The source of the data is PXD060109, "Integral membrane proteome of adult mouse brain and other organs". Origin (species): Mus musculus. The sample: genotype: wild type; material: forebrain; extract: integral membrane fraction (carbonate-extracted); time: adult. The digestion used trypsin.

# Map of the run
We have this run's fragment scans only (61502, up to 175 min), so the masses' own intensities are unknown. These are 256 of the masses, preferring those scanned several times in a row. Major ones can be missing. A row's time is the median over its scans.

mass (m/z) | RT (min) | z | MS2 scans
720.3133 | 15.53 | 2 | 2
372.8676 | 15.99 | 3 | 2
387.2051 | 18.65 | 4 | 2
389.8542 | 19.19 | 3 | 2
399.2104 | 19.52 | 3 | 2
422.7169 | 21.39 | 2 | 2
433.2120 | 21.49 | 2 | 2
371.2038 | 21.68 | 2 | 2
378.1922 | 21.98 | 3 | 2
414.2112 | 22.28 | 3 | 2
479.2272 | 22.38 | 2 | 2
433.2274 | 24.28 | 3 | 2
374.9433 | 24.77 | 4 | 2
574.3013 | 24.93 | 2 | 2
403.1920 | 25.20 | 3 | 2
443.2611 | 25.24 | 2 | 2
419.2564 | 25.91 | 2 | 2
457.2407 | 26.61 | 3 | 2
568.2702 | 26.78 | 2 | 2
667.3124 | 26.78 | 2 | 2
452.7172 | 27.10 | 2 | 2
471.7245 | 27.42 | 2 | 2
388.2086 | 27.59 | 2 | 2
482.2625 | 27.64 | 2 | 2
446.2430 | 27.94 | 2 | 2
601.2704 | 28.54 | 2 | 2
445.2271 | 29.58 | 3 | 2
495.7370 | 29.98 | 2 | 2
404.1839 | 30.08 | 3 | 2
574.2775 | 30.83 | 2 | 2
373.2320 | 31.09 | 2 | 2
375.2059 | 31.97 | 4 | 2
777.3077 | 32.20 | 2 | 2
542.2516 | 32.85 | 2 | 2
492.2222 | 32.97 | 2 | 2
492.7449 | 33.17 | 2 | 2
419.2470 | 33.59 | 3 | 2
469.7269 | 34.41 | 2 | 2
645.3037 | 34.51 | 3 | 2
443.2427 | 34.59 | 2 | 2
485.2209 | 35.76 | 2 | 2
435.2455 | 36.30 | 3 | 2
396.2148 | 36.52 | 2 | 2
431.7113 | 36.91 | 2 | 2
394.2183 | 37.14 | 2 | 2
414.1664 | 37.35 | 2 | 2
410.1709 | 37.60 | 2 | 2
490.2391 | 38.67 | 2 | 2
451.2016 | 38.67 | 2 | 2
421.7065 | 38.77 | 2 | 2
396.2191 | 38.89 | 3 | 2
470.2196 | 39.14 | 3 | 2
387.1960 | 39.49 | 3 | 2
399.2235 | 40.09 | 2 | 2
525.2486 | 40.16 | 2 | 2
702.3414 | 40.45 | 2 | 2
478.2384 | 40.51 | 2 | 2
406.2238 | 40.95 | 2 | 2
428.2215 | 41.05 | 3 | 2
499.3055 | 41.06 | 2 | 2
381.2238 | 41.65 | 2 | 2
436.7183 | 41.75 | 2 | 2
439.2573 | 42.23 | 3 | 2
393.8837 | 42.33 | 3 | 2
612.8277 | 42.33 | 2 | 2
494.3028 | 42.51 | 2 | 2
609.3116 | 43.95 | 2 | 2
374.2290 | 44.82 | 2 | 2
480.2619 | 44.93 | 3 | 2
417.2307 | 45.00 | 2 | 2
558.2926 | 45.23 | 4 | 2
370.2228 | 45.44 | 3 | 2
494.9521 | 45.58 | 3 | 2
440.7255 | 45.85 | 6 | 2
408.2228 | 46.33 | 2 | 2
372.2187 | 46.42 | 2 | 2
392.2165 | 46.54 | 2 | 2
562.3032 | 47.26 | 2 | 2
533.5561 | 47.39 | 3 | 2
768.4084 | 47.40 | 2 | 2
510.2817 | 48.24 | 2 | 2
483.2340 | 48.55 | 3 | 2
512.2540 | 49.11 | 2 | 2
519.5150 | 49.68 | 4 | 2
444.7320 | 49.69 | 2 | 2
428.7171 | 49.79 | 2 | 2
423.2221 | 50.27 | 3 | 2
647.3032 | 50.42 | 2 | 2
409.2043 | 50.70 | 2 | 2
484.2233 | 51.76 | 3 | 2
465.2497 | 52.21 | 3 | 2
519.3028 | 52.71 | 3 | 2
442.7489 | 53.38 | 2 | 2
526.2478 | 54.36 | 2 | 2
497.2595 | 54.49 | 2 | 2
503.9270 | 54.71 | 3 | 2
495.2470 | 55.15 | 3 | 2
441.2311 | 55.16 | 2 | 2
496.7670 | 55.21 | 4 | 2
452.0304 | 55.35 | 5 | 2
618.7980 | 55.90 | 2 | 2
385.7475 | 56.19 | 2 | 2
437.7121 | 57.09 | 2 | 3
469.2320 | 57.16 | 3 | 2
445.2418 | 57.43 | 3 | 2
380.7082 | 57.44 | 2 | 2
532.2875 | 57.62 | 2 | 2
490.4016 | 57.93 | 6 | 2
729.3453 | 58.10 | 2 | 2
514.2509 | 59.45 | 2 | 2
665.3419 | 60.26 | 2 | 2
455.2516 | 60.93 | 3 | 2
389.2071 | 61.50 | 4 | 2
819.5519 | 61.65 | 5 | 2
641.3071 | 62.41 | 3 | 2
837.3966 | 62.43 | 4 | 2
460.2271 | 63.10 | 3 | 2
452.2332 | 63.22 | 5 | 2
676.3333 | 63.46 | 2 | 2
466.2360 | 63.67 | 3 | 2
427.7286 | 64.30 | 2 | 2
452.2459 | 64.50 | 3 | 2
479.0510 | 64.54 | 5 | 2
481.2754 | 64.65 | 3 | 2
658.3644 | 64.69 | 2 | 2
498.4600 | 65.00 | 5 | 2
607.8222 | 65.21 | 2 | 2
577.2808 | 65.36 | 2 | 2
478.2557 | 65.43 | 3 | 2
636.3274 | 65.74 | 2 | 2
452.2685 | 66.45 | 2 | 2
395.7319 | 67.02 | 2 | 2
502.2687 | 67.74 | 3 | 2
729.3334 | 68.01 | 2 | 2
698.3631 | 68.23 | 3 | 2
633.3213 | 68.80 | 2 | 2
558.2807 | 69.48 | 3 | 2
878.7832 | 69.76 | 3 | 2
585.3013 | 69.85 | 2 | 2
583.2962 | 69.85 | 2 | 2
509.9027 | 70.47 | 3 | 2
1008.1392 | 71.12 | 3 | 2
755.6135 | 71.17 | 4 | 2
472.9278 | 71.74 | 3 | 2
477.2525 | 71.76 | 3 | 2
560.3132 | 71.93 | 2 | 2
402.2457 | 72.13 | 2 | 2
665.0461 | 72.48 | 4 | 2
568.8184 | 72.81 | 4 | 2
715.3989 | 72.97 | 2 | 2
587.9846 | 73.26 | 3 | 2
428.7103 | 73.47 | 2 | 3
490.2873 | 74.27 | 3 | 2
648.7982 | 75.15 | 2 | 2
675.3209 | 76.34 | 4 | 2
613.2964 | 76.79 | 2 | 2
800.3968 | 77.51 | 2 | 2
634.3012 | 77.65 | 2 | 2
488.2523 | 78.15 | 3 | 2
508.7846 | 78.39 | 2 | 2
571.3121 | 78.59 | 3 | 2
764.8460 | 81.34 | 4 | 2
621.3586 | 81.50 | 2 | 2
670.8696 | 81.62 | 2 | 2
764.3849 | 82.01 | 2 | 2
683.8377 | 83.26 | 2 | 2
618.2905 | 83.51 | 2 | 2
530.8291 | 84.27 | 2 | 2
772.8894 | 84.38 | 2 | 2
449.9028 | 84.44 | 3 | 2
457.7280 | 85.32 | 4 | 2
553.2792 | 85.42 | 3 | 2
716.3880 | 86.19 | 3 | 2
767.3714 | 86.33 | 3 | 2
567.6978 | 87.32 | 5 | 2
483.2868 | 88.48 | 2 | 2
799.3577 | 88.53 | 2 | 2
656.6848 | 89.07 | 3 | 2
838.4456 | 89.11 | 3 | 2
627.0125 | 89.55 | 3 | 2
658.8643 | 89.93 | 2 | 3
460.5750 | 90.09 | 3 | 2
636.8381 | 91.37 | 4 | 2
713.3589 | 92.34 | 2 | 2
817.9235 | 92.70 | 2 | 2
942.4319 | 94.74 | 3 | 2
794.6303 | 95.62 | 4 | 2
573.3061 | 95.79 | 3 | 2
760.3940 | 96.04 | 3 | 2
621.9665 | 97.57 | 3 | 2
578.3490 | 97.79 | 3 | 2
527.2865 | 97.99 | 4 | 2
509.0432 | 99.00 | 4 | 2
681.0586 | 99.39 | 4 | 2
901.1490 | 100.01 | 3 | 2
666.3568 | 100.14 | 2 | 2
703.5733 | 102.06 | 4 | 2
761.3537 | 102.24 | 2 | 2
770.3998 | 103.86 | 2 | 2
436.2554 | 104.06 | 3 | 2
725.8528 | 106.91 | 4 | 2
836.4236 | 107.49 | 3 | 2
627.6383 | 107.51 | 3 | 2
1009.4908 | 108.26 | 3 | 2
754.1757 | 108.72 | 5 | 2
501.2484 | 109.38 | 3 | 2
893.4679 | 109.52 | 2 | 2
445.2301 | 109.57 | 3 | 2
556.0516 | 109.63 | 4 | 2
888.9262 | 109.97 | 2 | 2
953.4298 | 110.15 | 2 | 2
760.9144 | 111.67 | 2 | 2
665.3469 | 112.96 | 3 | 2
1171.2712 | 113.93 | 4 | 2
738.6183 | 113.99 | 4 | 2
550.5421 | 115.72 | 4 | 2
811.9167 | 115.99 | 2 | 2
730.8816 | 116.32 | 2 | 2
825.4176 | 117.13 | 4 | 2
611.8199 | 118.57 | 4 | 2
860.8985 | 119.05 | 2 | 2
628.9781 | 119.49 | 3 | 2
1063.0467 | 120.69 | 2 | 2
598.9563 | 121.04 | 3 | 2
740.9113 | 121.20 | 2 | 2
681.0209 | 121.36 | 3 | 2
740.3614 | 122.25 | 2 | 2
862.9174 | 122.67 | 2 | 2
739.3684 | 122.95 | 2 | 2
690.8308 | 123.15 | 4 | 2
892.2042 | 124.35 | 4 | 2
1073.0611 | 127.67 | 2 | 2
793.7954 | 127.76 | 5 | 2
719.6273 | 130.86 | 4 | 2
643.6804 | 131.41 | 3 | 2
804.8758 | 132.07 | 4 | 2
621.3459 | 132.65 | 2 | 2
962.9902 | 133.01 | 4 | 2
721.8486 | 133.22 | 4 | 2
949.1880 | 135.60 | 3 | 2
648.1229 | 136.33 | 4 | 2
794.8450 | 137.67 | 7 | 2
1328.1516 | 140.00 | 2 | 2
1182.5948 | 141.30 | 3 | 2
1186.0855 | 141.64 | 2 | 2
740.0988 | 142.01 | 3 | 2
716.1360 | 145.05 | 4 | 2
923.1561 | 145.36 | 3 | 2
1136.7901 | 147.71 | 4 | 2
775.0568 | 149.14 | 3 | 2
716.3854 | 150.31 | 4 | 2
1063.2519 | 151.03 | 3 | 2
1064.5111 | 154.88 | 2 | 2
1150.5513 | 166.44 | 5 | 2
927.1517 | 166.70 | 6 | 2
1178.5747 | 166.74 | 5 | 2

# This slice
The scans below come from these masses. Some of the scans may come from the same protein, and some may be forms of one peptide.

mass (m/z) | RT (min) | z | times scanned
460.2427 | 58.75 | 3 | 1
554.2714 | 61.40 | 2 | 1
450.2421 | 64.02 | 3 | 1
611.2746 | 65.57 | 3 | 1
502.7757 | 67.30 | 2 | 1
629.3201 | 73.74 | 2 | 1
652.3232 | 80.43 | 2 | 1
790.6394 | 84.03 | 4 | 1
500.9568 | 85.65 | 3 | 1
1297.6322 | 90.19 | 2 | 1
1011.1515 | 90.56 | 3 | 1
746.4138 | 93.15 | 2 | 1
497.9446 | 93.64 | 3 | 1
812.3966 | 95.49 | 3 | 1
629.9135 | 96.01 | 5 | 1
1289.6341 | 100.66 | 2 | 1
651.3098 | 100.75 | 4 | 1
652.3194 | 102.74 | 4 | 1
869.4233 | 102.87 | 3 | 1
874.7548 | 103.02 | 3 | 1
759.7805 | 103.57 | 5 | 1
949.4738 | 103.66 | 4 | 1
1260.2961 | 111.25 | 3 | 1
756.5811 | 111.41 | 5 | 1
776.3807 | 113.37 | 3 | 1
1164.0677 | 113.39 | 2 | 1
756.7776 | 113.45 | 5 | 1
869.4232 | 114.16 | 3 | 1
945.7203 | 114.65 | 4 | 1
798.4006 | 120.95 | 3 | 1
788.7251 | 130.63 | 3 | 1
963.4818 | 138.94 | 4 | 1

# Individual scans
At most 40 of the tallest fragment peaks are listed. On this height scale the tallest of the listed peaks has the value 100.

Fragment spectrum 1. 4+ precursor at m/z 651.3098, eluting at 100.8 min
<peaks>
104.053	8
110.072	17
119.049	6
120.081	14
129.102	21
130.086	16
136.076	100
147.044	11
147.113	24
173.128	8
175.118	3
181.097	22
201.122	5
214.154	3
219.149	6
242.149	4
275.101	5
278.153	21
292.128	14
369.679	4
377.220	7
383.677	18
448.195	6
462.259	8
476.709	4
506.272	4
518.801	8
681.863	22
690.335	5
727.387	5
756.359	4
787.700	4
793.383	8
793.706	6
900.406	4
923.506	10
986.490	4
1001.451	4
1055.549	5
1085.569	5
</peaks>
Peptide matches:
* YQLSIHETEDPNDNRYLLVMK with an aluminium ion in place of three protons (+23.958 Da) (unlocalised) (confidence 40%)
Explained peaks: 136.076 Imm-Y, 147.113 y(1), 681.863 y(11)++, 129.102 y(1)-H2O, 278.153 y(2), 110.072 Imm-H, 130.086 y(1)-NH3, 292.128 b(2), 518.801 y(8)++, 104.053 Imm-M, 173.128 int LS-CO, 377.220 y(3), 448.195 b(7)++, 201.122 int LS, 275.101 b(2)-NH3, 242.149 int QL, 214.154 int QL-CO

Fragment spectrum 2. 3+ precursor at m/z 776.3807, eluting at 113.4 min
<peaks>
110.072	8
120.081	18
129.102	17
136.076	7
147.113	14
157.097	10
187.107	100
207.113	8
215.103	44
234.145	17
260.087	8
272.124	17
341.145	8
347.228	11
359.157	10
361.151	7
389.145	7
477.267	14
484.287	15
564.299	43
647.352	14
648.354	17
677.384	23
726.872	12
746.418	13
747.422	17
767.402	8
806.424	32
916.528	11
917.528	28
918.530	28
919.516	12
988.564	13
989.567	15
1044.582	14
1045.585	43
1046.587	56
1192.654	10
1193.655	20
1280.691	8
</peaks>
Peptide matches:
* DVAGDASESALLKC(triox)IELSSGSVK (confidence 35%)
Explained peaks: 187.107 a(2), 215.103 b(2), 564.299 y(6), 806.424 y(8), 677.384 y(7), 129.102 y(1)-H2O, 477.267 y(5), 147.113 y(1), 919.516 y(9)

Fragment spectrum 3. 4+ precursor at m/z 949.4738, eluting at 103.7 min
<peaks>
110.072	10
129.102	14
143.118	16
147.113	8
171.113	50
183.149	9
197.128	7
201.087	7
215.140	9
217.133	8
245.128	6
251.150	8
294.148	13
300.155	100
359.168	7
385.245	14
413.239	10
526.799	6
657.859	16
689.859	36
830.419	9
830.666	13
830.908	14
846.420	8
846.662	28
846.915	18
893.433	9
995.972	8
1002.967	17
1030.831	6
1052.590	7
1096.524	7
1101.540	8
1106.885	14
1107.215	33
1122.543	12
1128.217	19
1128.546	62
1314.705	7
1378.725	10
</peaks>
Peptide matches:
* VAEIPFNSTNKYQLSIHETEDPNDNRYLLVM(ox)K (confidence 60%)
Explained peaks: 300.155 b(3), 1128.546 y(28)+++ isotope, 171.113 b(2), 689.859 y(11)++, 1128.217 y(28)+++, 143.118 a(2), 657.859 y(11)-CH4SO++, 129.102 y(1)-H2O, 385.245 a(4), 294.148 y(2), 110.072 Imm-H, 1378.725 y(11), 413.239 b(4), 147.113 y(1), 217.133 int PF-CO, 251.150 int IH, 1052.590 y(8), 201.087 int AE, 526.799 y(8)++, 245.128 int PF

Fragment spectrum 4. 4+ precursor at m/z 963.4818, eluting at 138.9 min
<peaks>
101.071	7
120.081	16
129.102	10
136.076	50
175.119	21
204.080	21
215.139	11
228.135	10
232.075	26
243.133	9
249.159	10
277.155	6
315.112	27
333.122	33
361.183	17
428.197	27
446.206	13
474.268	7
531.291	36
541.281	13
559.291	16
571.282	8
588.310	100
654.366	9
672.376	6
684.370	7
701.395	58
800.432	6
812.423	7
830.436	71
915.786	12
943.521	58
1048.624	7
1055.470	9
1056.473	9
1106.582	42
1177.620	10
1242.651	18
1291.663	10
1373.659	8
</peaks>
Peptide matches:
* C(cam)ATILLQGKEQPLDEEMKEAFQNAYLELGGLGER (confidence 99%)
Explained peaks: 588.310 y(6), 830.436 y(8), 701.395 y(7), 943.521 y(9), 136.076 Imm-Y, 1106.582 y(10), 531.291 y(5), 333.122 b(3), 428.197 b(4)-H2O, 315.112 b(3)-H2O, 232.075 b(2), 204.080 a(2), 175.119 y(1), 1242.651 b(11), 361.183 y(3), 120.081 Imm-F, 559.291 b(5), 446.206 b(4), 541.281 b(5)-H2O, 915.786 b(24)+++, 215.139 int TI, 1291.663 y(12), 249.159 int YL-CO, 1177.620 y(11), 228.135 int LGG, 654.366 b(6)-H2O, 243.133 int LE, 571.282 y(6)-NH3, 101.071 Imm-Q, 474.268 y(4), 812.423 y(8)-H2O, 684.370 y(7)-NH3, 277.155 int YL, 800.432 b(7), 672.376 b(6)

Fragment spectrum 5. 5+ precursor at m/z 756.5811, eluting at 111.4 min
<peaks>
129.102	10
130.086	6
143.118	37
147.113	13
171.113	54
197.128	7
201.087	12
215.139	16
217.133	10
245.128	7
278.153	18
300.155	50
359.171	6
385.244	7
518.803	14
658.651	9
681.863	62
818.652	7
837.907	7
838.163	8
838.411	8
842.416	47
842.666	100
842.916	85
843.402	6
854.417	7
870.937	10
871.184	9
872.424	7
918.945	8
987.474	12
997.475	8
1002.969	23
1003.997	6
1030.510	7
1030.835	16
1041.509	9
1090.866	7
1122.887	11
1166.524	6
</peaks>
Peptide matches:
* VAEIPFNSTNKYQLSIHETEDPNDNRYLLVMK (confidence 90%)
Explained peaks: 681.863 y(11)++, 171.113 b(2), 300.155 b(3), 143.118 a(2), 278.153 y(2), 518.803 y(8)++, 147.113 y(1), 987.474 y(16)++, 201.087 int AE, 1122.887 y(28)+++, 217.133 int PF-CO, 129.102 y(1)-H2O, 658.651 y(16)+++, 1041.509 y(26)+++, 918.945 y(15)++, 245.128 int PF, 854.417 y(14)++, 130.086 y(1)-NH3, 359.171 int PFN

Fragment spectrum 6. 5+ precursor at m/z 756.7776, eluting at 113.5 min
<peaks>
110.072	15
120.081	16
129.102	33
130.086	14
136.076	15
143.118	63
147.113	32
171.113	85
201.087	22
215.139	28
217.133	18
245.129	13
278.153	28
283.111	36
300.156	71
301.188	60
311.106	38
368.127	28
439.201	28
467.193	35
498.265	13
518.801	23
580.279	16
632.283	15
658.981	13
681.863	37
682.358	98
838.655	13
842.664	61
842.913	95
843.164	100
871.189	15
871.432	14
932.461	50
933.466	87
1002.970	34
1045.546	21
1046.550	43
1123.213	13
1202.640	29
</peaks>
Peptide matches:
* VAEIPFNSTN(deam)KYQLSIHETEDPNDNRYLLVMK (confidence 15%)
* VAEIPFN(deam)STNKYQLSIHETEDPNDNRYLLVMK (confidence 15%)
* VAEIPFNSTNKYQLSIHETEDPN(deam)DNRYLLVMK (confidence 15%)
* VAEIPFNSTNKYQ(deam)LSIHETEDPNDNRYLLVMK (confidence 5%)
The fragments leave the site open.
Explained peaks (first sequence): 171.113 b(2), 300.156 b(3), 143.118 a(2), 681.863 y(11)++, 129.102 y(1)-H2O, 147.113 y(1), 278.153 y(2), 518.801 y(8)++, 120.081 Imm-F, 136.076 Imm-Y, 110.072 Imm-H, 130.086 y(1)-NH3, 1123.213 y(28)+++

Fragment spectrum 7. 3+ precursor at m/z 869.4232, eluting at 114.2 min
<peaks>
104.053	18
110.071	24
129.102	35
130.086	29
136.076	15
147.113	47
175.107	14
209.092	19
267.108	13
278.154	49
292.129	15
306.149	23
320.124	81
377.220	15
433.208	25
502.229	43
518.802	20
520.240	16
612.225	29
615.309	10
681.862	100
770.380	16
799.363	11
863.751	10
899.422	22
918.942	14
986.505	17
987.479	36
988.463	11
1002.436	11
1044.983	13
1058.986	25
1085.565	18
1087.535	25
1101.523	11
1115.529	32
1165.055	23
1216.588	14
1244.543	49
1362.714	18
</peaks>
Compared with scan 5, the neutral mass is about 1172.62 Da lighter. Recurring here: that scan's y(1), y(2), y(8)++, y(11)++, y(15)++ and y(16)++.
Peptide matches:
* (fo)-YQLSIHETEDPNDNRYLLVMK (confidence 85%)
Explained peaks: 681.862 y(11)++, 320.124 b(2), 1244.543 b(10), 278.154 y(2), 147.113 y(1), 502.229 b(4)-H2O, 987.479 y(16)++, 129.102 y(1)-H2O, 1115.529 b(18)++, 130.086 y(1)-NH3, 1058.986 b(17)++, 1087.535 y(18)++, 433.208 b(3), 110.071 Imm-H, 1165.055 b(19)++, 899.422 b(7), 518.802 y(8)++, 1362.714 y(11), 104.053 Imm-M, 770.380 b(6), 520.240 b(4), 377.220 y(3), 292.129 a(2), 136.076 Imm-Y, 918.942 y(15)++, 267.108 int HE, 1002.436 b(16)++, 615.309 b(5)-H2O, 863.751 p-NH3+++

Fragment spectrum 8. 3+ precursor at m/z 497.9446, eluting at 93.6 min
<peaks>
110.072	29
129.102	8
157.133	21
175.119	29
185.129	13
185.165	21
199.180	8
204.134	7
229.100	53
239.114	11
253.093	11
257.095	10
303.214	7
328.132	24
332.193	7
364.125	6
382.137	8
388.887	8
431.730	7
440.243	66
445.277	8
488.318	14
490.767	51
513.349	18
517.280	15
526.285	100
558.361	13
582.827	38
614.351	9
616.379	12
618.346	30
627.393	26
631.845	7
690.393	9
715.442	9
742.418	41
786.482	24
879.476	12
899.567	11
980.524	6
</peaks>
Peptide matches:
* ILDRC(triox)ATILLQGK (confidence 35%)
Explained peaks: 558.361 y(5), 445.277 y(4), 199.180 a(2), 129.102 y(1)-H2O, 204.134 y(2), 332.193 y(3)

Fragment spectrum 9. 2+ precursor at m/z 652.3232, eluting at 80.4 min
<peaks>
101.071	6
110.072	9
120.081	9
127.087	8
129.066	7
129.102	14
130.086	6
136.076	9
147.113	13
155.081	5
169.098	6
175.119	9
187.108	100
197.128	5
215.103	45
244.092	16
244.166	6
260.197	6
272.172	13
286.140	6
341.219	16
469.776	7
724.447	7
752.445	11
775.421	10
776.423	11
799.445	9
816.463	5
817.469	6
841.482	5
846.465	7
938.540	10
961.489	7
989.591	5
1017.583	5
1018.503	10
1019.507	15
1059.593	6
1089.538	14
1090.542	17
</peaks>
Peptide matches:
* DVAGDASES(fo)ALLK (confidence 45%)
* DVAGDAS(fo)ESALLK (confidence 40%)
The fragments leave the site open.
Explained peaks (first sequence): 187.108 a(2), 215.103 b(2), 1090.542 y(11) isotope, 244.092 int AGD, 129.102 y(1)-H2O, 1089.538 y(11), 147.113 y(1), 775.421 y(7), 1018.503 y(10), 846.465 y(8), 961.489 y(9), 129.066 int AG, 260.197 y(2), 286.140 b(3), 101.071 int AG-CO, 130.086 y(1)-NH3

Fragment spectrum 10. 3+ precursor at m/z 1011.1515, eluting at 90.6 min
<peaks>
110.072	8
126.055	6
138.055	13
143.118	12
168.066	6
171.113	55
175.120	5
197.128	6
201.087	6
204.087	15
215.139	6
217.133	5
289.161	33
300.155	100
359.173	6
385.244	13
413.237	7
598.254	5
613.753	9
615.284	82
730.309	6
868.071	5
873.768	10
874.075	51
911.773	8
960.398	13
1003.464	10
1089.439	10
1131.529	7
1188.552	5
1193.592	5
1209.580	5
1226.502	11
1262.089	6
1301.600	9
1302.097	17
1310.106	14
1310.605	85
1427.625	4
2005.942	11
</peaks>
Relative to scan 5, the neutral mass is about 747.44 Da lighter. Shared peaks include scan 5's b(2) and b(3). Moved by the same mass, divided by the ion's charge: scan 5's y(16)++ to 613.753 (y(10)++ here).
Peptide matches:
* VAEIPFNSTNKYQLSIHETEDPNDNR (confidence 90%)
Explained peaks: 300.155 b(3), 615.284 y(5), 171.113 b(2), 289.161 y(2), 1302.097 y(22)-NH3++ isotope, 1310.106 y(22)++, 385.244 a(4), 960.398 y(8), 143.118 a(2), 1226.502 y(10), 1089.439 y(9), 1301.600 y(22)-NH3++, 613.753 y(10)++, 110.072 Imm-H, 413.237 b(4), 359.173 int PFN, 730.309 y(6), 201.087 int AE, 175.120 y(1), 598.254 y(5)-NH3

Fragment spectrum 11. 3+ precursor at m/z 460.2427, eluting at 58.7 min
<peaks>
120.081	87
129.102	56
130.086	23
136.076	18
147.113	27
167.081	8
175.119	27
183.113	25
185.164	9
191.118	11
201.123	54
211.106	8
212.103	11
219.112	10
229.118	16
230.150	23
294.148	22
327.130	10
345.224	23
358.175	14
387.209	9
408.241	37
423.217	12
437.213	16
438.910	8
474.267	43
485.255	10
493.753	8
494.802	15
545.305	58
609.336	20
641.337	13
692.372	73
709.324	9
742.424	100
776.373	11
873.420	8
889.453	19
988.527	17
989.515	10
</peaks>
Peptide matches:
* PNDNRYLLVM(ox)K (confidence 99%)
Explained peaks: 129.102 y(1)-H2O, 147.113 y(1), 230.150 y(2)-CH4SO, 130.086 y(1)-NH3, 294.148 y(2), 609.336 y(10)-CH4SO++, 136.076 Imm-Y, 437.213 b(7)++, 641.337 y(10)++, 212.103 b(2), 327.130 b(3), 438.910 p-CH4SO+++, 873.420 b(7), 493.753 b(8)++

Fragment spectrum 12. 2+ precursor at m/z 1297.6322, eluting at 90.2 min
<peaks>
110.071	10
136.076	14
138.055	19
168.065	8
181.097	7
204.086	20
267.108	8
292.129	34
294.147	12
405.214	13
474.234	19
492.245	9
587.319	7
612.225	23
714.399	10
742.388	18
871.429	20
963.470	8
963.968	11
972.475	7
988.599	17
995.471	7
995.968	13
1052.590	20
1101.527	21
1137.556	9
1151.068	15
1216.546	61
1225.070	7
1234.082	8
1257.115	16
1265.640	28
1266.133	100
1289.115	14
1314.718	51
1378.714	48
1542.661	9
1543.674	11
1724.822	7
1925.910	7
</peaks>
Peptide matches:
* YQLSIHETEDPNDNRYLLVM(ox)K (confidence 99%)
Explained peaks: 1216.546 b(10), 1314.718 y(11)-CH4SO, 1378.714 y(11), 292.129 b(2), 1101.527 b(9), 871.429 b(7), 1052.590 y(8), 474.234 b(4)-H2O, 742.388 b(6), 988.599 y(8)-CH4SO, 1151.068 b(19)++, 136.076 Imm-Y, 1289.115 p-NH3++, 405.214 b(3), 995.968 y(16)++ isotope, 294.147 y(2), 1543.674 b(13) isotope, 963.968 y(16)-CH4SO++ isotope, 110.071 Imm-H, 492.245 b(4), 1542.661 b(13), 963.470 y(16)-CH4SO++, 267.108 int HE, 587.319 b(5)-H2O, 972.475 b(8), 995.471 y(16)++

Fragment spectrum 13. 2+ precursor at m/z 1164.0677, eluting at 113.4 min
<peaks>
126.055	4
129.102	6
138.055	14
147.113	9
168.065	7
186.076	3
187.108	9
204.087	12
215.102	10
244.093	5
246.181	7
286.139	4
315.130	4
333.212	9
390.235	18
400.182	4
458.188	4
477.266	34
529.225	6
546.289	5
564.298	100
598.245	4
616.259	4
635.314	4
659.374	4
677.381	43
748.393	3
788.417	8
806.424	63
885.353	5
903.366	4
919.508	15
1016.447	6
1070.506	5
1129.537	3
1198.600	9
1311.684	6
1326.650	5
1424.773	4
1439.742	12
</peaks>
Peptide matches:
* DVAGDASESALLKC(triox)IELSSGSVK (confidence 90%)
Explained peaks: 564.298 y(6), 806.424 y(8), 677.381 y(7), 477.266 y(5), 390.235 y(4), 919.508 y(9), 215.102 b(2), 1198.600 y(11), 187.108 a(2), 147.113 y(1), 333.212 y(3), 788.417 y(8)-H2O, 246.181 y(2), 1311.684 y(12), 1016.447 b(11), 529.225 b(6), 129.102 y(1)-H2O, 546.289 y(6)-H2O, 885.353 b(10)-H2O, 244.093 int AGD, 1070.506 y(10), 1424.773 y(13), 458.188 b(5), 903.366 b(10), 598.245 b(7)-H2O, 286.139 b(3), 616.259 b(7), 659.374 y(7)-H2O, 315.130 int AGDA, 1129.537 b(12)

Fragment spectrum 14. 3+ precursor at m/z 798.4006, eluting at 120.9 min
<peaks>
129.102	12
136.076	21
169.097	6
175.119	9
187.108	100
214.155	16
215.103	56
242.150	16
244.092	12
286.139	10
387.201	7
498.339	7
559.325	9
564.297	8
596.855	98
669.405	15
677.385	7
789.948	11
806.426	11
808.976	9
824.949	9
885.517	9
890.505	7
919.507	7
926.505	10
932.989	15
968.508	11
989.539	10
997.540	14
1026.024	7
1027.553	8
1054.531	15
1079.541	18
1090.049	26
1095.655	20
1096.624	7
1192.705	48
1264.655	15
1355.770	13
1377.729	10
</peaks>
Relative to scan 13, the neutral mass is about 66.06 Da heavier. Recurring here: that scan's b(2), b(3), y(6), y(7), y(8) and y(9). Moved by the same mass: that scan's y(11) to 1264.655, y(12) to 1377.729.
Peptide matches:
* DVAGDASESALLK(cam)C(cam)IELSSGSVK (confidence 90%)
Explained peaks: 187.108 a(2), 215.103 b(2), 1090.049 y(21)++, 1079.541 y(10), 1054.531 y(20)++, 1264.655 y(11), 932.989 y(17)++, 129.102 y(1)-H2O, 244.092 int AGD, 806.426 y(8), 968.508 y(18)++, 1377.729 y(12), 286.139 b(3), 824.949 y(15)++, 564.297 y(6), 677.385 y(7), 919.507 y(9), 1026.024 y(19)++

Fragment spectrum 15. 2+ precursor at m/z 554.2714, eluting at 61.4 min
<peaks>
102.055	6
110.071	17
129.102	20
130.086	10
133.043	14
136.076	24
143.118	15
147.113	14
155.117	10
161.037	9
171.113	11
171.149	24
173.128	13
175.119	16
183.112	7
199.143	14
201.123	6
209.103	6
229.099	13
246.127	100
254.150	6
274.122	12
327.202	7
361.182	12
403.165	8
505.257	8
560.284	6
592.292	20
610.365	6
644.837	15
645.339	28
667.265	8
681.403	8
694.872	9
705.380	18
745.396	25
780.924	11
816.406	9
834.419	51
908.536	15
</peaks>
Peptide matches:
* C(cam)IELSSGS(fo)VK (confidence 40%)
* C(cam)IELSS(fo)GSVK (confidence 40%)
The fragments leave the site open.
Explained peaks (first sequence): 246.127 a(2), 834.419 y(8), 129.102 y(1)-H2O, 592.292 y(6), 705.380 y(7), 133.043 a(1), 147.113 y(1), 173.128 int LS-CO, 274.122 b(2), 130.086 y(1)-NH3, 816.406 y(8)-H2O, 403.165 b(3), 505.257 y(5), 183.112 int LS-H2O, 201.123 int LS, 102.055 Imm-E

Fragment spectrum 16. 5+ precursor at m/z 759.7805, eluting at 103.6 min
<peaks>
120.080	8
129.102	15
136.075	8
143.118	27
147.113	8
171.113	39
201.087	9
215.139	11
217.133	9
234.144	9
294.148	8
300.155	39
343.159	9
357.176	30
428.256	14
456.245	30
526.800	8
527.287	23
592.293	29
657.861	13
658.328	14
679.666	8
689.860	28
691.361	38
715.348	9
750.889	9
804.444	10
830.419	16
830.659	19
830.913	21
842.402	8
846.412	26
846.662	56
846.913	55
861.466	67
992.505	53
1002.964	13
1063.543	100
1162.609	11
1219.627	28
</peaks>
Against scan 5, this peptide measures about 16.00 Da heavier. Shared peaks include scan 5's b(2), b(3) and y(1). Moved by the same mass, divided by the ion's charge: that scan's y(2) to 294.148, y(8)++ to 526.800, y(11)++ to 689.860.
Peptide matches:
* VAEIPFNSTNKYQLSIHETEDPNDNRYLLVM(ox)K (confidence 60%)
Explained peaks: 300.155 b(3), 171.113 b(2), 689.860 y(11)++, 143.118 a(2), 129.102 y(1)-H2O, 657.861 y(11)-CH4SO++, 294.148 y(2), 120.080 Imm-F, 136.075 Imm-Y, 147.113 y(1), 526.800 y(8)++
Probable second peptide in the scan: ADIGVAMGIVGSDVSK [z=2] - 234.144 y(2), 357.176 b(4), 456.245 b(5), 592.293 y(6), 691.361 y(7), 715.348 b(8), 804.444 y(8), 861.466 y(9), 992.505 y(10), 1063.543 y(11), 1162.609 y(12), 1219.627 y(13)

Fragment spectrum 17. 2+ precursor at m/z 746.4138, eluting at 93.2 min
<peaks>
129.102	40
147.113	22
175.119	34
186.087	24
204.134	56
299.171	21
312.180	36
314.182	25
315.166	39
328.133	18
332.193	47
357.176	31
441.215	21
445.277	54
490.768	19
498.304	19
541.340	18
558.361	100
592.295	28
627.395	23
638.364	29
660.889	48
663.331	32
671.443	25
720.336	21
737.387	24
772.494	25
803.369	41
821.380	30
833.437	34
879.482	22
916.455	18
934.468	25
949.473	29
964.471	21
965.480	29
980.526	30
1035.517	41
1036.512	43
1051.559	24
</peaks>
Peptide matches:
* ILDRC(triox)ATILLQGK (confidence 85%)
Explained peaks: 558.361 y(5), 204.134 y(2), 445.277 y(4), 332.193 y(3), 803.369 b(7)-H2O, 129.102 y(1)-H2O, 315.166 y(3)-NH3, 821.380 b(7), 772.494 y(7), 934.468 b(8), 671.443 y(6), 314.182 y(3)-H2O, 186.087 int QG, 147.113 y(1), 720.336 b(6), 299.171 int LQG, 498.304 b(4), 916.455 b(8)-H2O, 541.340 y(5)-NH3

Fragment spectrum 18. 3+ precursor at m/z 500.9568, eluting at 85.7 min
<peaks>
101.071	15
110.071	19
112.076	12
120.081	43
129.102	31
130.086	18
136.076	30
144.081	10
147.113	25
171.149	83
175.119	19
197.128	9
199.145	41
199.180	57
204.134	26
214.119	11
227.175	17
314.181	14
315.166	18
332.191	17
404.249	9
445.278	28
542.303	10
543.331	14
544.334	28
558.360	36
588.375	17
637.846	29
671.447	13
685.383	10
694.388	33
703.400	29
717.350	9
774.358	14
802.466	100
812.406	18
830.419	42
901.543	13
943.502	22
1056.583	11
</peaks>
Against scan 17, the neutral mass is about 9.04 Da heavier. Recurring here: scan 17's y(1), y(2), y(3), y(4), y(5) and y(6). Moved by the same mass: scan 17's b(7) to 830.419, b(8) to 943.502.
Peptide matches:
* ILDRC(cam)ATILLQGK (confidence 99%)
Explained peaks: 199.180 a(2), 830.419 b(7), 558.360 y(5), 694.388 y(12)++, 129.102 y(1)-H2O, 637.846 y(11)++, 445.278 y(4), 204.134 y(2), 147.113 y(1), 943.502 b(8), 812.406 b(7)-H2O, 130.086 y(1)-NH3, 315.166 y(3)-NH3, 227.175 b(2), 332.191 y(3), 101.071 Imm-Q, 314.181 y(3)-H2O, 671.447 y(6), 1056.583 b(9), 685.383 y(12)-H2O++

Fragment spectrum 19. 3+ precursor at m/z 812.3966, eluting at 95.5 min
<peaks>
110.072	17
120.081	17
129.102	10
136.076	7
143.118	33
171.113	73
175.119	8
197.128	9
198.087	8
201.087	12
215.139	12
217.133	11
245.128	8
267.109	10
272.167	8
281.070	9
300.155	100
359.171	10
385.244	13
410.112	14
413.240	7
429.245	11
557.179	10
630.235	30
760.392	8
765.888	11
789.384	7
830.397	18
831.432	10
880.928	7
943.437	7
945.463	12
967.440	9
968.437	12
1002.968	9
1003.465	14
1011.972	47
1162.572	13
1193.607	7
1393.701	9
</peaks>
Relative to scan 10, this peptide measures about 596.26 Da lighter. Recurring here: scan 10's b(2), b(3) and b(4). Moved by the same mass, divided by the ion's charge: scan 10's y(10) to 630.235 (y(5) here), y(22)++ to 1011.972 (y(17)++ here).
Peptide matches:
* VAEIPFNSTNKYQLSIHETED (confidence 90%)
Explained peaks: 300.155 b(3), 171.113 b(2), 1011.972 y(17)++, 143.118 a(2), 630.235 y(5), 110.072 Imm-H, 120.081 Imm-F, 1003.465 y(17)-NH3++, 385.244 a(4), 201.087 int AE, 217.133 int PF-CO, 359.171 int PFN, 267.109 int HE, 1002.968 y(17)-H2O++, 245.128 int PF, 943.437 y(8), 413.240 b(4), 136.076 Imm-Y

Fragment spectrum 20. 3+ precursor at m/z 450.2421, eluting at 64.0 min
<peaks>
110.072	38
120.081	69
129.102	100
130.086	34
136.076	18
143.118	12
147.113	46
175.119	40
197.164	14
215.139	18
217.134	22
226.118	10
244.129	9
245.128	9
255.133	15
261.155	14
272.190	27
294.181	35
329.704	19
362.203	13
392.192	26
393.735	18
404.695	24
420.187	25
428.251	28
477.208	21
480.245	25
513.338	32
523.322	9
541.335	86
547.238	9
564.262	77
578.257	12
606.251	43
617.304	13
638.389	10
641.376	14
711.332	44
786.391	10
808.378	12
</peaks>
Peptide matches:
* KVAEIPFN(deam)STNK (confidence 85%)
Explained peaks: 129.102 y(1)-H2O, 541.335 b(5), 564.262 y(5), 120.081 Imm-F, 147.113 y(1), 711.332 y(6), 130.086 y(1)-NH3, 513.338 a(5), 428.251 b(4), 404.695 y(7)++, 217.134 int PF-CO, 261.155 y(2), 362.203 y(3), 808.378 y(7), 638.389 b(6), 244.129 y(2)-NH3, 245.128 int PF, 523.322 b(5)-H2O, 547.238 y(5)-NH3

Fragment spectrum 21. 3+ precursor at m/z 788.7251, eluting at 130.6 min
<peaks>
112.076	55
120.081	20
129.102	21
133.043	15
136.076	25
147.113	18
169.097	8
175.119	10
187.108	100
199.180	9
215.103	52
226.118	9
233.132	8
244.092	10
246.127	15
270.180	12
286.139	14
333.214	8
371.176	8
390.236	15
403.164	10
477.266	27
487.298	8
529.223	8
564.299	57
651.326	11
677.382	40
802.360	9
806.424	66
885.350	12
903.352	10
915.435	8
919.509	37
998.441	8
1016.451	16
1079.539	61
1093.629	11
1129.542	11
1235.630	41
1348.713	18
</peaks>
Compared with scan 14, the neutral mass is about 29.03 Da lighter. Shared peaks include scan 14's b(2), b(3), y(6), y(7), y(8), y(9) and y(10). Shifted by that mass: that scan's y(11) to 1235.630, y(12) to 1348.713.
Peptide matches:
* DVAGDASESALLK(fo)C(cam)IELSSGSVK (confidence 90%)
Explained peaks: 187.108 a(2), 806.424 y(8), 1079.539 y(10), 564.299 y(6), 215.103 b(2), 1235.630 y(11), 677.382 y(7), 919.509 y(9), 477.266 y(5), 129.102 y(1)-H2O, 1348.713 y(12), 147.113 y(1), 1016.451 b(11), 133.043 Imm-C(cam), 390.236 y(4), 286.139 b(3), 885.350 b(10)-H2O, 270.180 int LK(fo), 1129.542 b(12), 244.092 int AGD, 403.164 int C(cam)IE, 529.223 b(6), 998.441 b(11)-H2O, 333.214 y(3)

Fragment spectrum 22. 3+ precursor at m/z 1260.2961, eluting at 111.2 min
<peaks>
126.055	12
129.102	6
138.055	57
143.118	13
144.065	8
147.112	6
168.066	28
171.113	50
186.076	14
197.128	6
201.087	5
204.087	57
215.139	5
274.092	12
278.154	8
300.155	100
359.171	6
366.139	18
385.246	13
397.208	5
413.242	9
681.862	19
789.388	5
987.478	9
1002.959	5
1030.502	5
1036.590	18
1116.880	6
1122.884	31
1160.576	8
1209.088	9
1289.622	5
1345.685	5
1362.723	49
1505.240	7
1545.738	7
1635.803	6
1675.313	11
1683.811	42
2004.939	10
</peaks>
Same neutral mass as scan 5, at another charge and at about the same time. Recurring here: scan 5's b(2), b(3), y(1), y(2), y(11)++ and y(16)++.
Peptide matches:
* VAEIPFNSTNKYQLSIHETEDPNDNRYLLVMK (confidence 90%)
Explained peaks: 300.155 b(3), 171.113 b(2), 1362.723 y(11), 1683.811 y(28)++, 681.862 y(11)++, 1036.590 y(8), 385.246 a(4), 143.118 a(2), 1675.313 y(28)-NH3++, 413.242 b(4), 1209.088 b(21)++, 987.478 y(16)++, 1160.576 y(29)+++, 278.154 y(2), 359.171 int PFN, 129.102 y(1)-H2O, 147.112 y(1), 1289.622 y(21)++, 201.087 int AE, 1345.685 y(11)-NH3

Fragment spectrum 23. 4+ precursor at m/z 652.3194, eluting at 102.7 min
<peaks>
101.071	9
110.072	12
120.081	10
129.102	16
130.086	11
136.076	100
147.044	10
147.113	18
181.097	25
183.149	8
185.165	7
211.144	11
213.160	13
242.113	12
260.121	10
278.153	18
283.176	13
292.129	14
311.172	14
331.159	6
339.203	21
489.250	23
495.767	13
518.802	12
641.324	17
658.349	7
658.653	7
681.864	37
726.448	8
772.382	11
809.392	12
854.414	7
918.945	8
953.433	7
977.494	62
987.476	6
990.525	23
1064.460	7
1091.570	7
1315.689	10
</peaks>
Peptide matches:
* YQLS(fo)IHETEDPNDNRYLLVMK (confidence 35%)
Explained peaks: 136.076 Imm-Y, 681.864 y(11)++, 147.113 y(1), 278.153 y(2), 129.102 y(1)-H2O, 292.129 b(2), 213.160 int LV, 518.802 y(8)++, 110.072 Imm-H, 130.086 y(1)-NH3, 772.382 y(19)+++, 101.071 Imm-Q, 918.945 y(15)++, 658.653 y(16)+++, 185.165 int LV-CO, 854.414 y(14)++, 987.476 y(16)++

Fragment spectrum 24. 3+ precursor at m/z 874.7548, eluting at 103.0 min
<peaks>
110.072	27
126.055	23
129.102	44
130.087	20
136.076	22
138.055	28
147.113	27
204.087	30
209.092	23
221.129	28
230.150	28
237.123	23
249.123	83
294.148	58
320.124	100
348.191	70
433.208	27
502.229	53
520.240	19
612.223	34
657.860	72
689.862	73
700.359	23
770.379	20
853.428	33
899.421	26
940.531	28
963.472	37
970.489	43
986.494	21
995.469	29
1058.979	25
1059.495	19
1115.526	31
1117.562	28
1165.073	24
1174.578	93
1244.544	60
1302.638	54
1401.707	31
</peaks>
Relative to scan 7, this peptide measures about 15.99 Da heavier. Recurring here: scan 7's b(3), b(4), b(6), b(7), b(10), b(17)++, b(18)++ and y(1). Shifted by that mass, divided by the ion's charge: that scan's y(2) to 294.148, y(11)++ to 689.862, y(16)++ to 995.469.
Peptide matches:
* (fo)-YQLSIHETEDPNDNRYLLVM(ox)K (confidence 85%)
Explained peaks: 320.124 b(2), 689.862 y(11)++, 657.860 y(11)-CH4SO++, 1244.544 b(10), 294.148 y(2), 502.229 b(4)-H2O, 129.102 y(1)-H2O, 963.472 y(16)-CH4SO++, 853.428 p-CH4SO+++, 1115.526 b(18)++, 995.469 y(16)++, 230.150 y(2)-CH4SO, 433.208 b(3), 147.113 y(1), 110.072 Imm-H, 899.421 b(7), 1058.979 b(17)++, 136.076 Imm-Y, 130.087 y(1)-NH3, 770.379 b(6), 520.240 b(4)

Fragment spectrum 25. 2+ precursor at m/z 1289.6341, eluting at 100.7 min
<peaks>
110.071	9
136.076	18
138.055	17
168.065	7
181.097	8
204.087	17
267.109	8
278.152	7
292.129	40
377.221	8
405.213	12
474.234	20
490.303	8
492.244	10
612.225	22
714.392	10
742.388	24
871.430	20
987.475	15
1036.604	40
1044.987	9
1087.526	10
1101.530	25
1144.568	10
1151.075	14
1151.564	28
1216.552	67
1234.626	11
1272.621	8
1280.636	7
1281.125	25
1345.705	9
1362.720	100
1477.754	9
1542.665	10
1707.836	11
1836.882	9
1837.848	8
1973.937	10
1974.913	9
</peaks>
Relative to scan 12, the neutral mass is about 16.00 Da lighter. Recurring here: that scan's b(3), b(4), b(6), b(7), b(9), b(10), b(13) and b(19)++. Shifted by that mass, divided by the ion's charge: scan 12's y(2) to 278.152, y(8) to 1036.604, y(11) to 1362.720, y(16)++ to 987.475.
Peptide matches:
* YQLSIHETEDPNDNRYLLVMK (confidence 99%)
Explained peaks: 1362.720 y(11), 1216.552 b(10), 1036.604 y(8), 292.129 b(2), 1281.125 p-NH3++, 1101.530 b(9), 742.388 b(6), 474.234 b(4)-H2O, 871.430 b(7), 136.076 Imm-Y, 987.475 y(16)++, 1151.075 b(19)++, 405.213 b(3), 1707.836 y(14), 1542.665 b(13), 1973.937 y(16), 1087.526 y(18)++, 492.244 b(4), 714.392 a(6), 110.071 Imm-H, 1836.882 y(15), 1044.987 b(17)++, 1345.705 y(11)-NH3, 1477.754 y(12), 490.303 y(4), 267.109 int HE, 377.221 y(3), 1280.636 p-H2O++, 278.152 y(2)

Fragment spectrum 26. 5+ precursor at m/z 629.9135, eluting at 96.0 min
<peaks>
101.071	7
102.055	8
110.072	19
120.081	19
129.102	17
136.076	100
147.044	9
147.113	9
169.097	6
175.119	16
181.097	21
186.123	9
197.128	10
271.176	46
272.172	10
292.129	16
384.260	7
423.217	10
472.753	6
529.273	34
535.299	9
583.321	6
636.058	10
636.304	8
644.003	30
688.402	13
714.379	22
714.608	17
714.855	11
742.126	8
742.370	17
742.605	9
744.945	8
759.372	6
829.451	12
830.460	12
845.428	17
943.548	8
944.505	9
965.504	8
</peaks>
Peptide matches:
* YQLSIHETEDPNDNRYLLVMK(cam)GAPER (confidence 35%)
Explained peaks: 136.076 Imm-Y, 529.273 y(5), 644.003 y(16)+++, 110.072 Imm-H, 845.428 y(7), 292.129 b(2), 175.119 y(1), 423.217 y(7)++, 944.505 y(8), 535.299 y(13)+++, 102.055 Imm-E, 965.504 y(16)++, 101.071 Imm-Q, 472.753 y(8)++, 169.097 int AP

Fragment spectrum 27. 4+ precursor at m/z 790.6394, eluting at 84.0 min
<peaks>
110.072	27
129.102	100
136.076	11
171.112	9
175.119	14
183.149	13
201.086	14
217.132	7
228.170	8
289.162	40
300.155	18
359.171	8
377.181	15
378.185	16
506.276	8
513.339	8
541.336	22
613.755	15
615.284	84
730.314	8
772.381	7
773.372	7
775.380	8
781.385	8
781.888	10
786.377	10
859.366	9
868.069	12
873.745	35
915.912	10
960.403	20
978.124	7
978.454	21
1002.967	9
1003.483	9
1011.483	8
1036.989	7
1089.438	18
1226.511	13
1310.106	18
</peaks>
Compared with scan 10, the neutral mass is about 128.10 Da heavier. The peaks in common include that scan's y(2), y(5), y(6), y(8), y(9), y(10), y(10)++ and y(22)++. Shifted by that mass: that scan's b(4) to 541.336 (b(5) here).
Peptide matches:
* KVAEIPFNSTNKYQLSIHETEDPNDNR (confidence 90%)
Explained peaks: 615.284 y(5), 289.162 y(2), 873.745 y(22)+++, 110.072 Imm-H, 541.336 b(5), 978.454 y(25)+++ isotope, 960.403 y(8), 1089.438 y(9), 1310.106 y(22)++, 300.155 int VAE, 613.755 y(10)++, 175.119 y(1), 201.086 int AE, 1226.511 y(10), 136.076 Imm-Y, 786.377 p-NH3++++, 915.912 y(15)++, 859.366 y(7), 171.112 int VA, 228.170 b(2), 730.314 y(6), 513.339 a(5), 359.171 int PFN, 978.124 y(25)+++, 1036.989 y(17)++

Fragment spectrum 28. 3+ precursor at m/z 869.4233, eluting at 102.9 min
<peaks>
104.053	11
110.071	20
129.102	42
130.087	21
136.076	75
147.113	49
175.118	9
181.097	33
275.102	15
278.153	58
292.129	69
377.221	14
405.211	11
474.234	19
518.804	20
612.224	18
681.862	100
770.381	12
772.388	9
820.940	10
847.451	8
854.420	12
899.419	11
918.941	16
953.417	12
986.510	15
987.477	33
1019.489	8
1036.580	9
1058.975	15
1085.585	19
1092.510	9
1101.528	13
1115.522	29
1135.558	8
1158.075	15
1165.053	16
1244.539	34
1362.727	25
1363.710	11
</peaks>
The same precursor as scan 7, but 11 min earlier. A modification may sit on another residue here, which would move the fragments between the two sites. Recurring here: that scan's y(1), y(2), y(3), y(8)++, y(11), y(11)++, y(15)++ and y(16)++.
Peptide matches:
* YQLS(fo)IHETEDPNDNRYLLVMK (confidence 80%)
Explained peaks: 681.862 y(11)++, 136.076 Imm-Y, 292.129 b(2), 278.153 y(2), 147.113 y(1), 129.102 y(1)-H2O, 1244.539 b(10), 987.477 y(16)++, 1115.522 b(18)++, 1362.727 y(11), 130.087 y(1)-NH3, 518.804 y(8)++, 110.071 Imm-H, 1165.053 b(19)++, 918.941 y(15)++, 275.102 b(2)-NH3, 1058.975 b(17)++, 1158.075 y(19)++, 377.221 y(3), 1101.528 y(18)++, 854.420 y(14)++, 770.381 b(6), 899.419 b(7), 405.211 b(3), 104.053 Imm-M, 1092.510 y(18)-H2O++

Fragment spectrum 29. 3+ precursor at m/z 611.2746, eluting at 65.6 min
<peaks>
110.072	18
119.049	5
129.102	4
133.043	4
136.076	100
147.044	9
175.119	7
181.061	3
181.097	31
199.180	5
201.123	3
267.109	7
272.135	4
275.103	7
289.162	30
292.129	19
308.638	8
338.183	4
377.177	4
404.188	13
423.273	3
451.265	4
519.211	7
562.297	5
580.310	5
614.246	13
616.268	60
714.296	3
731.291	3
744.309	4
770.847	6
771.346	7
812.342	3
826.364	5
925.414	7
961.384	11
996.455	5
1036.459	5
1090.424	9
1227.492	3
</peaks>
Against scan 25, this peptide measures about 746.45 Da lighter. Recurring here: scan 25's b(2). Shifted by that mass: scan 25's y(11) to 616.268 (y(5) here), y(12) to 731.291 (y(6) here), y(14) to 961.384 (y(8) here), y(15) to 1090.424 (y(9) here), y(16) to 1227.492 (y(10) here).
Peptide matches:
* YQLSIHETEDPN(deam)DNR (confidence 99%)
Explained peaks: 136.076 Imm-Y, 616.268 y(5), 289.162 y(2), 292.129 b(2), 110.072 Imm-H, 404.188 y(3), 614.246 y(10)++, 961.384 y(8), 1090.424 y(9), 308.638 y(5)++, 275.103 b(2)-NH3, 519.211 y(4), 175.119 y(1), 771.346 y(13)++ isotope, 267.109 int HE, 770.847 y(13)++, 826.364 y(14)-NH3++, 272.135 y(2)-NH3, 451.265 int LSIH, 338.183 int SIH, 1227.492 y(10), 731.291 y(6), 201.123 int LS

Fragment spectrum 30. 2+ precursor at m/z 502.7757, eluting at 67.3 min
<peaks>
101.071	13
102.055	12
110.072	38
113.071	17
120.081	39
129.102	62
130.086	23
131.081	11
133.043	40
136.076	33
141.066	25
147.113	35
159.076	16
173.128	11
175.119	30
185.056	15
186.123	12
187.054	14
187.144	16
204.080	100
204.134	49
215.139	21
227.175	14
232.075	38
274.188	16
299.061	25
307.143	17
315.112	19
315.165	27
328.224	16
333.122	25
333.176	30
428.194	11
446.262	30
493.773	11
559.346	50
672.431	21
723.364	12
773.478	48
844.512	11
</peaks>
Peptide matches:
* C(cam)ATILLQ(deam)GK (confidence 99%)
Explained peaks: 204.080 a(2), 129.102 y(1)-H2O, 559.346 y(5), 204.134 y(2), 773.478 y(7), 133.043 a(1), 232.075 b(2), 147.113 y(1), 446.262 y(4), 333.176 y(3), 315.165 y(3)-H2O, 333.122 b(3), 130.086 y(1)-NH3, 672.431 y(6), 215.139 int TI, 315.112 b(3)-H2O, 328.224 int TIL, 187.144 int TI-CO, 227.175 int IL, 186.123 y(2)-H2O, 844.512 y(8), 428.194 b(4)-H2O, 493.773 p-H2O++

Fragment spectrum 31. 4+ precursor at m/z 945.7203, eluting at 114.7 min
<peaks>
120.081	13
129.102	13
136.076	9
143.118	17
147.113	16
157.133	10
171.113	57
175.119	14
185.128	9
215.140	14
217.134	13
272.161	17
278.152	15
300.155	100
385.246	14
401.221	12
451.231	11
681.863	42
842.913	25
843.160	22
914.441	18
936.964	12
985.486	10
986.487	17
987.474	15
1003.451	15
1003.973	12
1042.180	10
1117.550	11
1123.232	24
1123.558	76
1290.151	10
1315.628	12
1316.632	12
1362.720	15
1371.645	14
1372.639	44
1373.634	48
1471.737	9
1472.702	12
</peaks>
Peptide matches:
* VAEIPFNSTN(deam)KYQLSIHETEDPNDNRYLLVMK (confidence 40%)
* VAEIPFN(deam)STNKYQLSIHETEDPNDNRYLLVMK (confidence 35%)
* VAEIPFNSTNKYQ(deam)LSIHETEDPNDNRYLLVMK (confidence 10%)
The fragments leave the site open.
Explained peaks (first sequence): 300.155 b(3), 171.113 b(2), 1372.639 b(24)++, 681.863 y(11)++, 143.118 a(2), 272.161 a(3), 147.113 y(1), 1362.720 y(11), 278.152 y(2), 987.474 y(16)++, 129.102 y(1)-H2O, 120.081 Imm-F, 136.076 Imm-Y

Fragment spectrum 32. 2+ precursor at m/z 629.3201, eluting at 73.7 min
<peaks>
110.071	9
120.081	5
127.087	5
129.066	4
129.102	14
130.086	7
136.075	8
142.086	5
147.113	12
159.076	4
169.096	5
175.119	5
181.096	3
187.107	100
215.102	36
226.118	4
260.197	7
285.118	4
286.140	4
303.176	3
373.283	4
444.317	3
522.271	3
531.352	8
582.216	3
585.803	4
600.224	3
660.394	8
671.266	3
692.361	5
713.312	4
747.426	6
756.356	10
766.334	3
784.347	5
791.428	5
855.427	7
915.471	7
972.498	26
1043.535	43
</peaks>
Relative to scan 14, the neutral mass is about 1135.55 Da lighter. The peaks in common include that scan's b(2) and b(3). Shifted by that mass, divided by the ion's charge: that scan's y(21)++ to 522.271 (y(11)++ here).
Peptide matches:
* DVAGD(-h2o)ASESALLK (confidence 85%)
Explained peaks: 187.107 a(2), 1043.535 y(11), 215.102 b(2), 972.498 y(10), 129.102 y(1)-H2O, 147.113 y(1), 531.352 y(5), 660.394 y(6), 915.471 y(9), 130.086 y(1)-NH3, 260.197 y(2), 747.426 y(7), 373.283 y(3), 286.140 b(3), 159.076 int AS, 129.066 int AG, 444.317 y(4), 522.271 y(11)++

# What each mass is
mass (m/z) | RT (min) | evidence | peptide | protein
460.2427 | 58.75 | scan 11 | PNDNRYLLVM(ox)K | Atp1a3
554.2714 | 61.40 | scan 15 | C(cam)IELSSGS(fo)VK (site uncertain) | Atp1a3
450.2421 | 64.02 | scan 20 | KVAEIPFN(deam)STNK | Atp1a3 (or a close relative)
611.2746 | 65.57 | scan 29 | YQLSIHETEDPN(deam)DNR | Atp1a3
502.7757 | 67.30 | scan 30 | C(cam)ATILLQ(deam)GK | Atp1a3
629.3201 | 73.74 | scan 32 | DVAGD(-h2o)ASESALLK | Atp1a3
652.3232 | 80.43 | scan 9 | DVAGDASES(fo)ALLK (site uncertain) | Atp1a3
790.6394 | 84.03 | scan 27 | KVAEIPFNSTNKYQLSIHETEDPNDNR | Atp1a3
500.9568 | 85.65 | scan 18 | ILDRC(cam)ATILLQGK | Atp1a3
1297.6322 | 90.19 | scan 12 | YQLSIHETEDPNDNRYLLVM(ox)K | Atp1a3
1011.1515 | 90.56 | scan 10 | VAEIPFNSTNKYQLSIHETEDPNDNR | Atp1a3
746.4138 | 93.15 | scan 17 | ILDRC(triox)ATILLQGK | Atp1a3
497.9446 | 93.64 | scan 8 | ILDRC(triox)ATILLQGK (only a guess) | Atp1a3, if the peptide is right
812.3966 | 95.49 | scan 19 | VAEIPFNSTNKYQLSIHETED | Atp1a3
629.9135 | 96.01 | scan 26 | YQLSIHETEDPNDNRYLLVMK(cam)GAPER (only a guess) | Atp1a3, if the peptide is right
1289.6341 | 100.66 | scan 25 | YQLSIHETEDPNDNRYLLVMK | Atp1a3
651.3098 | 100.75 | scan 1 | YQLSIHETEDPNDNRYLLVMK + an aluminium ion in place of three protons (+23.958 Da) (site open) (only a guess) | Atp1a3, if the peptide is right
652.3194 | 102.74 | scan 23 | YQLS(fo)IHETEDPNDNRYLLVMK (only a guess) | Atp1a3, if the peptide is right
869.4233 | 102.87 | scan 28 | YQLS(fo)IHETEDPNDNRYLLVMK (uncertain) | Atp1a3, if the peptide is right
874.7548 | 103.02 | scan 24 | (fo)-YQLSIHETEDPNDNRYLLVM(ox)K | Atp1a3
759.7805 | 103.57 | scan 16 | VAEIPFNSTNKYQLSIHETEDPNDNRYLLVM(ox)K (uncertain) | Atp1a3, if the peptide is right
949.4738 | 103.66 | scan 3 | VAEIPFNSTNKYQLSIHETEDPNDNRYLLVM(ox)K (uncertain) | Atp1a3, if the peptide is right
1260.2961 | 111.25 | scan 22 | VAEIPFNSTNKYQLSIHETEDPNDNRYLLVMK | Atp1a3
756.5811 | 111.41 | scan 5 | VAEIPFNSTNKYQLSIHETEDPNDNRYLLVMK | Atp1a3
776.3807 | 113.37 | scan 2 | DVAGDASESALLKC(triox)IELSSGSVK (only a guess) | Atp1a3, if the peptide is right
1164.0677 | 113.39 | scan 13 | DVAGDASESALLKC(triox)IELSSGSVK | Atp1a3
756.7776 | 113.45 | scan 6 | VAEIPFNSTN(deam)KYQLSIHETEDPNDNRYLLVMK (only a guess) | Atp1a3, if the peptide is right
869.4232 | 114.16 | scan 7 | (fo)-YQLSIHETEDPNDNRYLLVMK | Atp1a3
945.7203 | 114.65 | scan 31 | VAEIPFNSTN(deam)KYQLSIHETEDPNDNRYLLVMK (site uncertain) | Atp1a3
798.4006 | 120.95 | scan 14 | DVAGDASESALLK(cam)C(cam)IELSSGSVK | Atp1a3
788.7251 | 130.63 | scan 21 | DVAGDASESALLK(fo)C(cam)IELSSGSVK | Atp1a3
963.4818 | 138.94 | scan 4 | C(cam)ATILLQGKEQPLDEEMKEAFQNAYLELGGLGER | Atp1a3

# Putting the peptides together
- Scans 4, 5, 7, 9, 10, 11, 12, 13, 14, 15, 17, 18, 19, 20, 21, 22, 24, 25, 27, 29, 30, 31 and 32: 14 peptides of Sodium/potassium-transporting ATPase subunit alpha-3 (Atp1a3, Q6PIC6). These scans cover residues 436-458, 466-498 and 504-541 of its 1013 residues. 1 of the peptides could also come from a close relative. Scans 1, 2, 3, 6, 8, 16, 23, 26 and 28 may belong here too.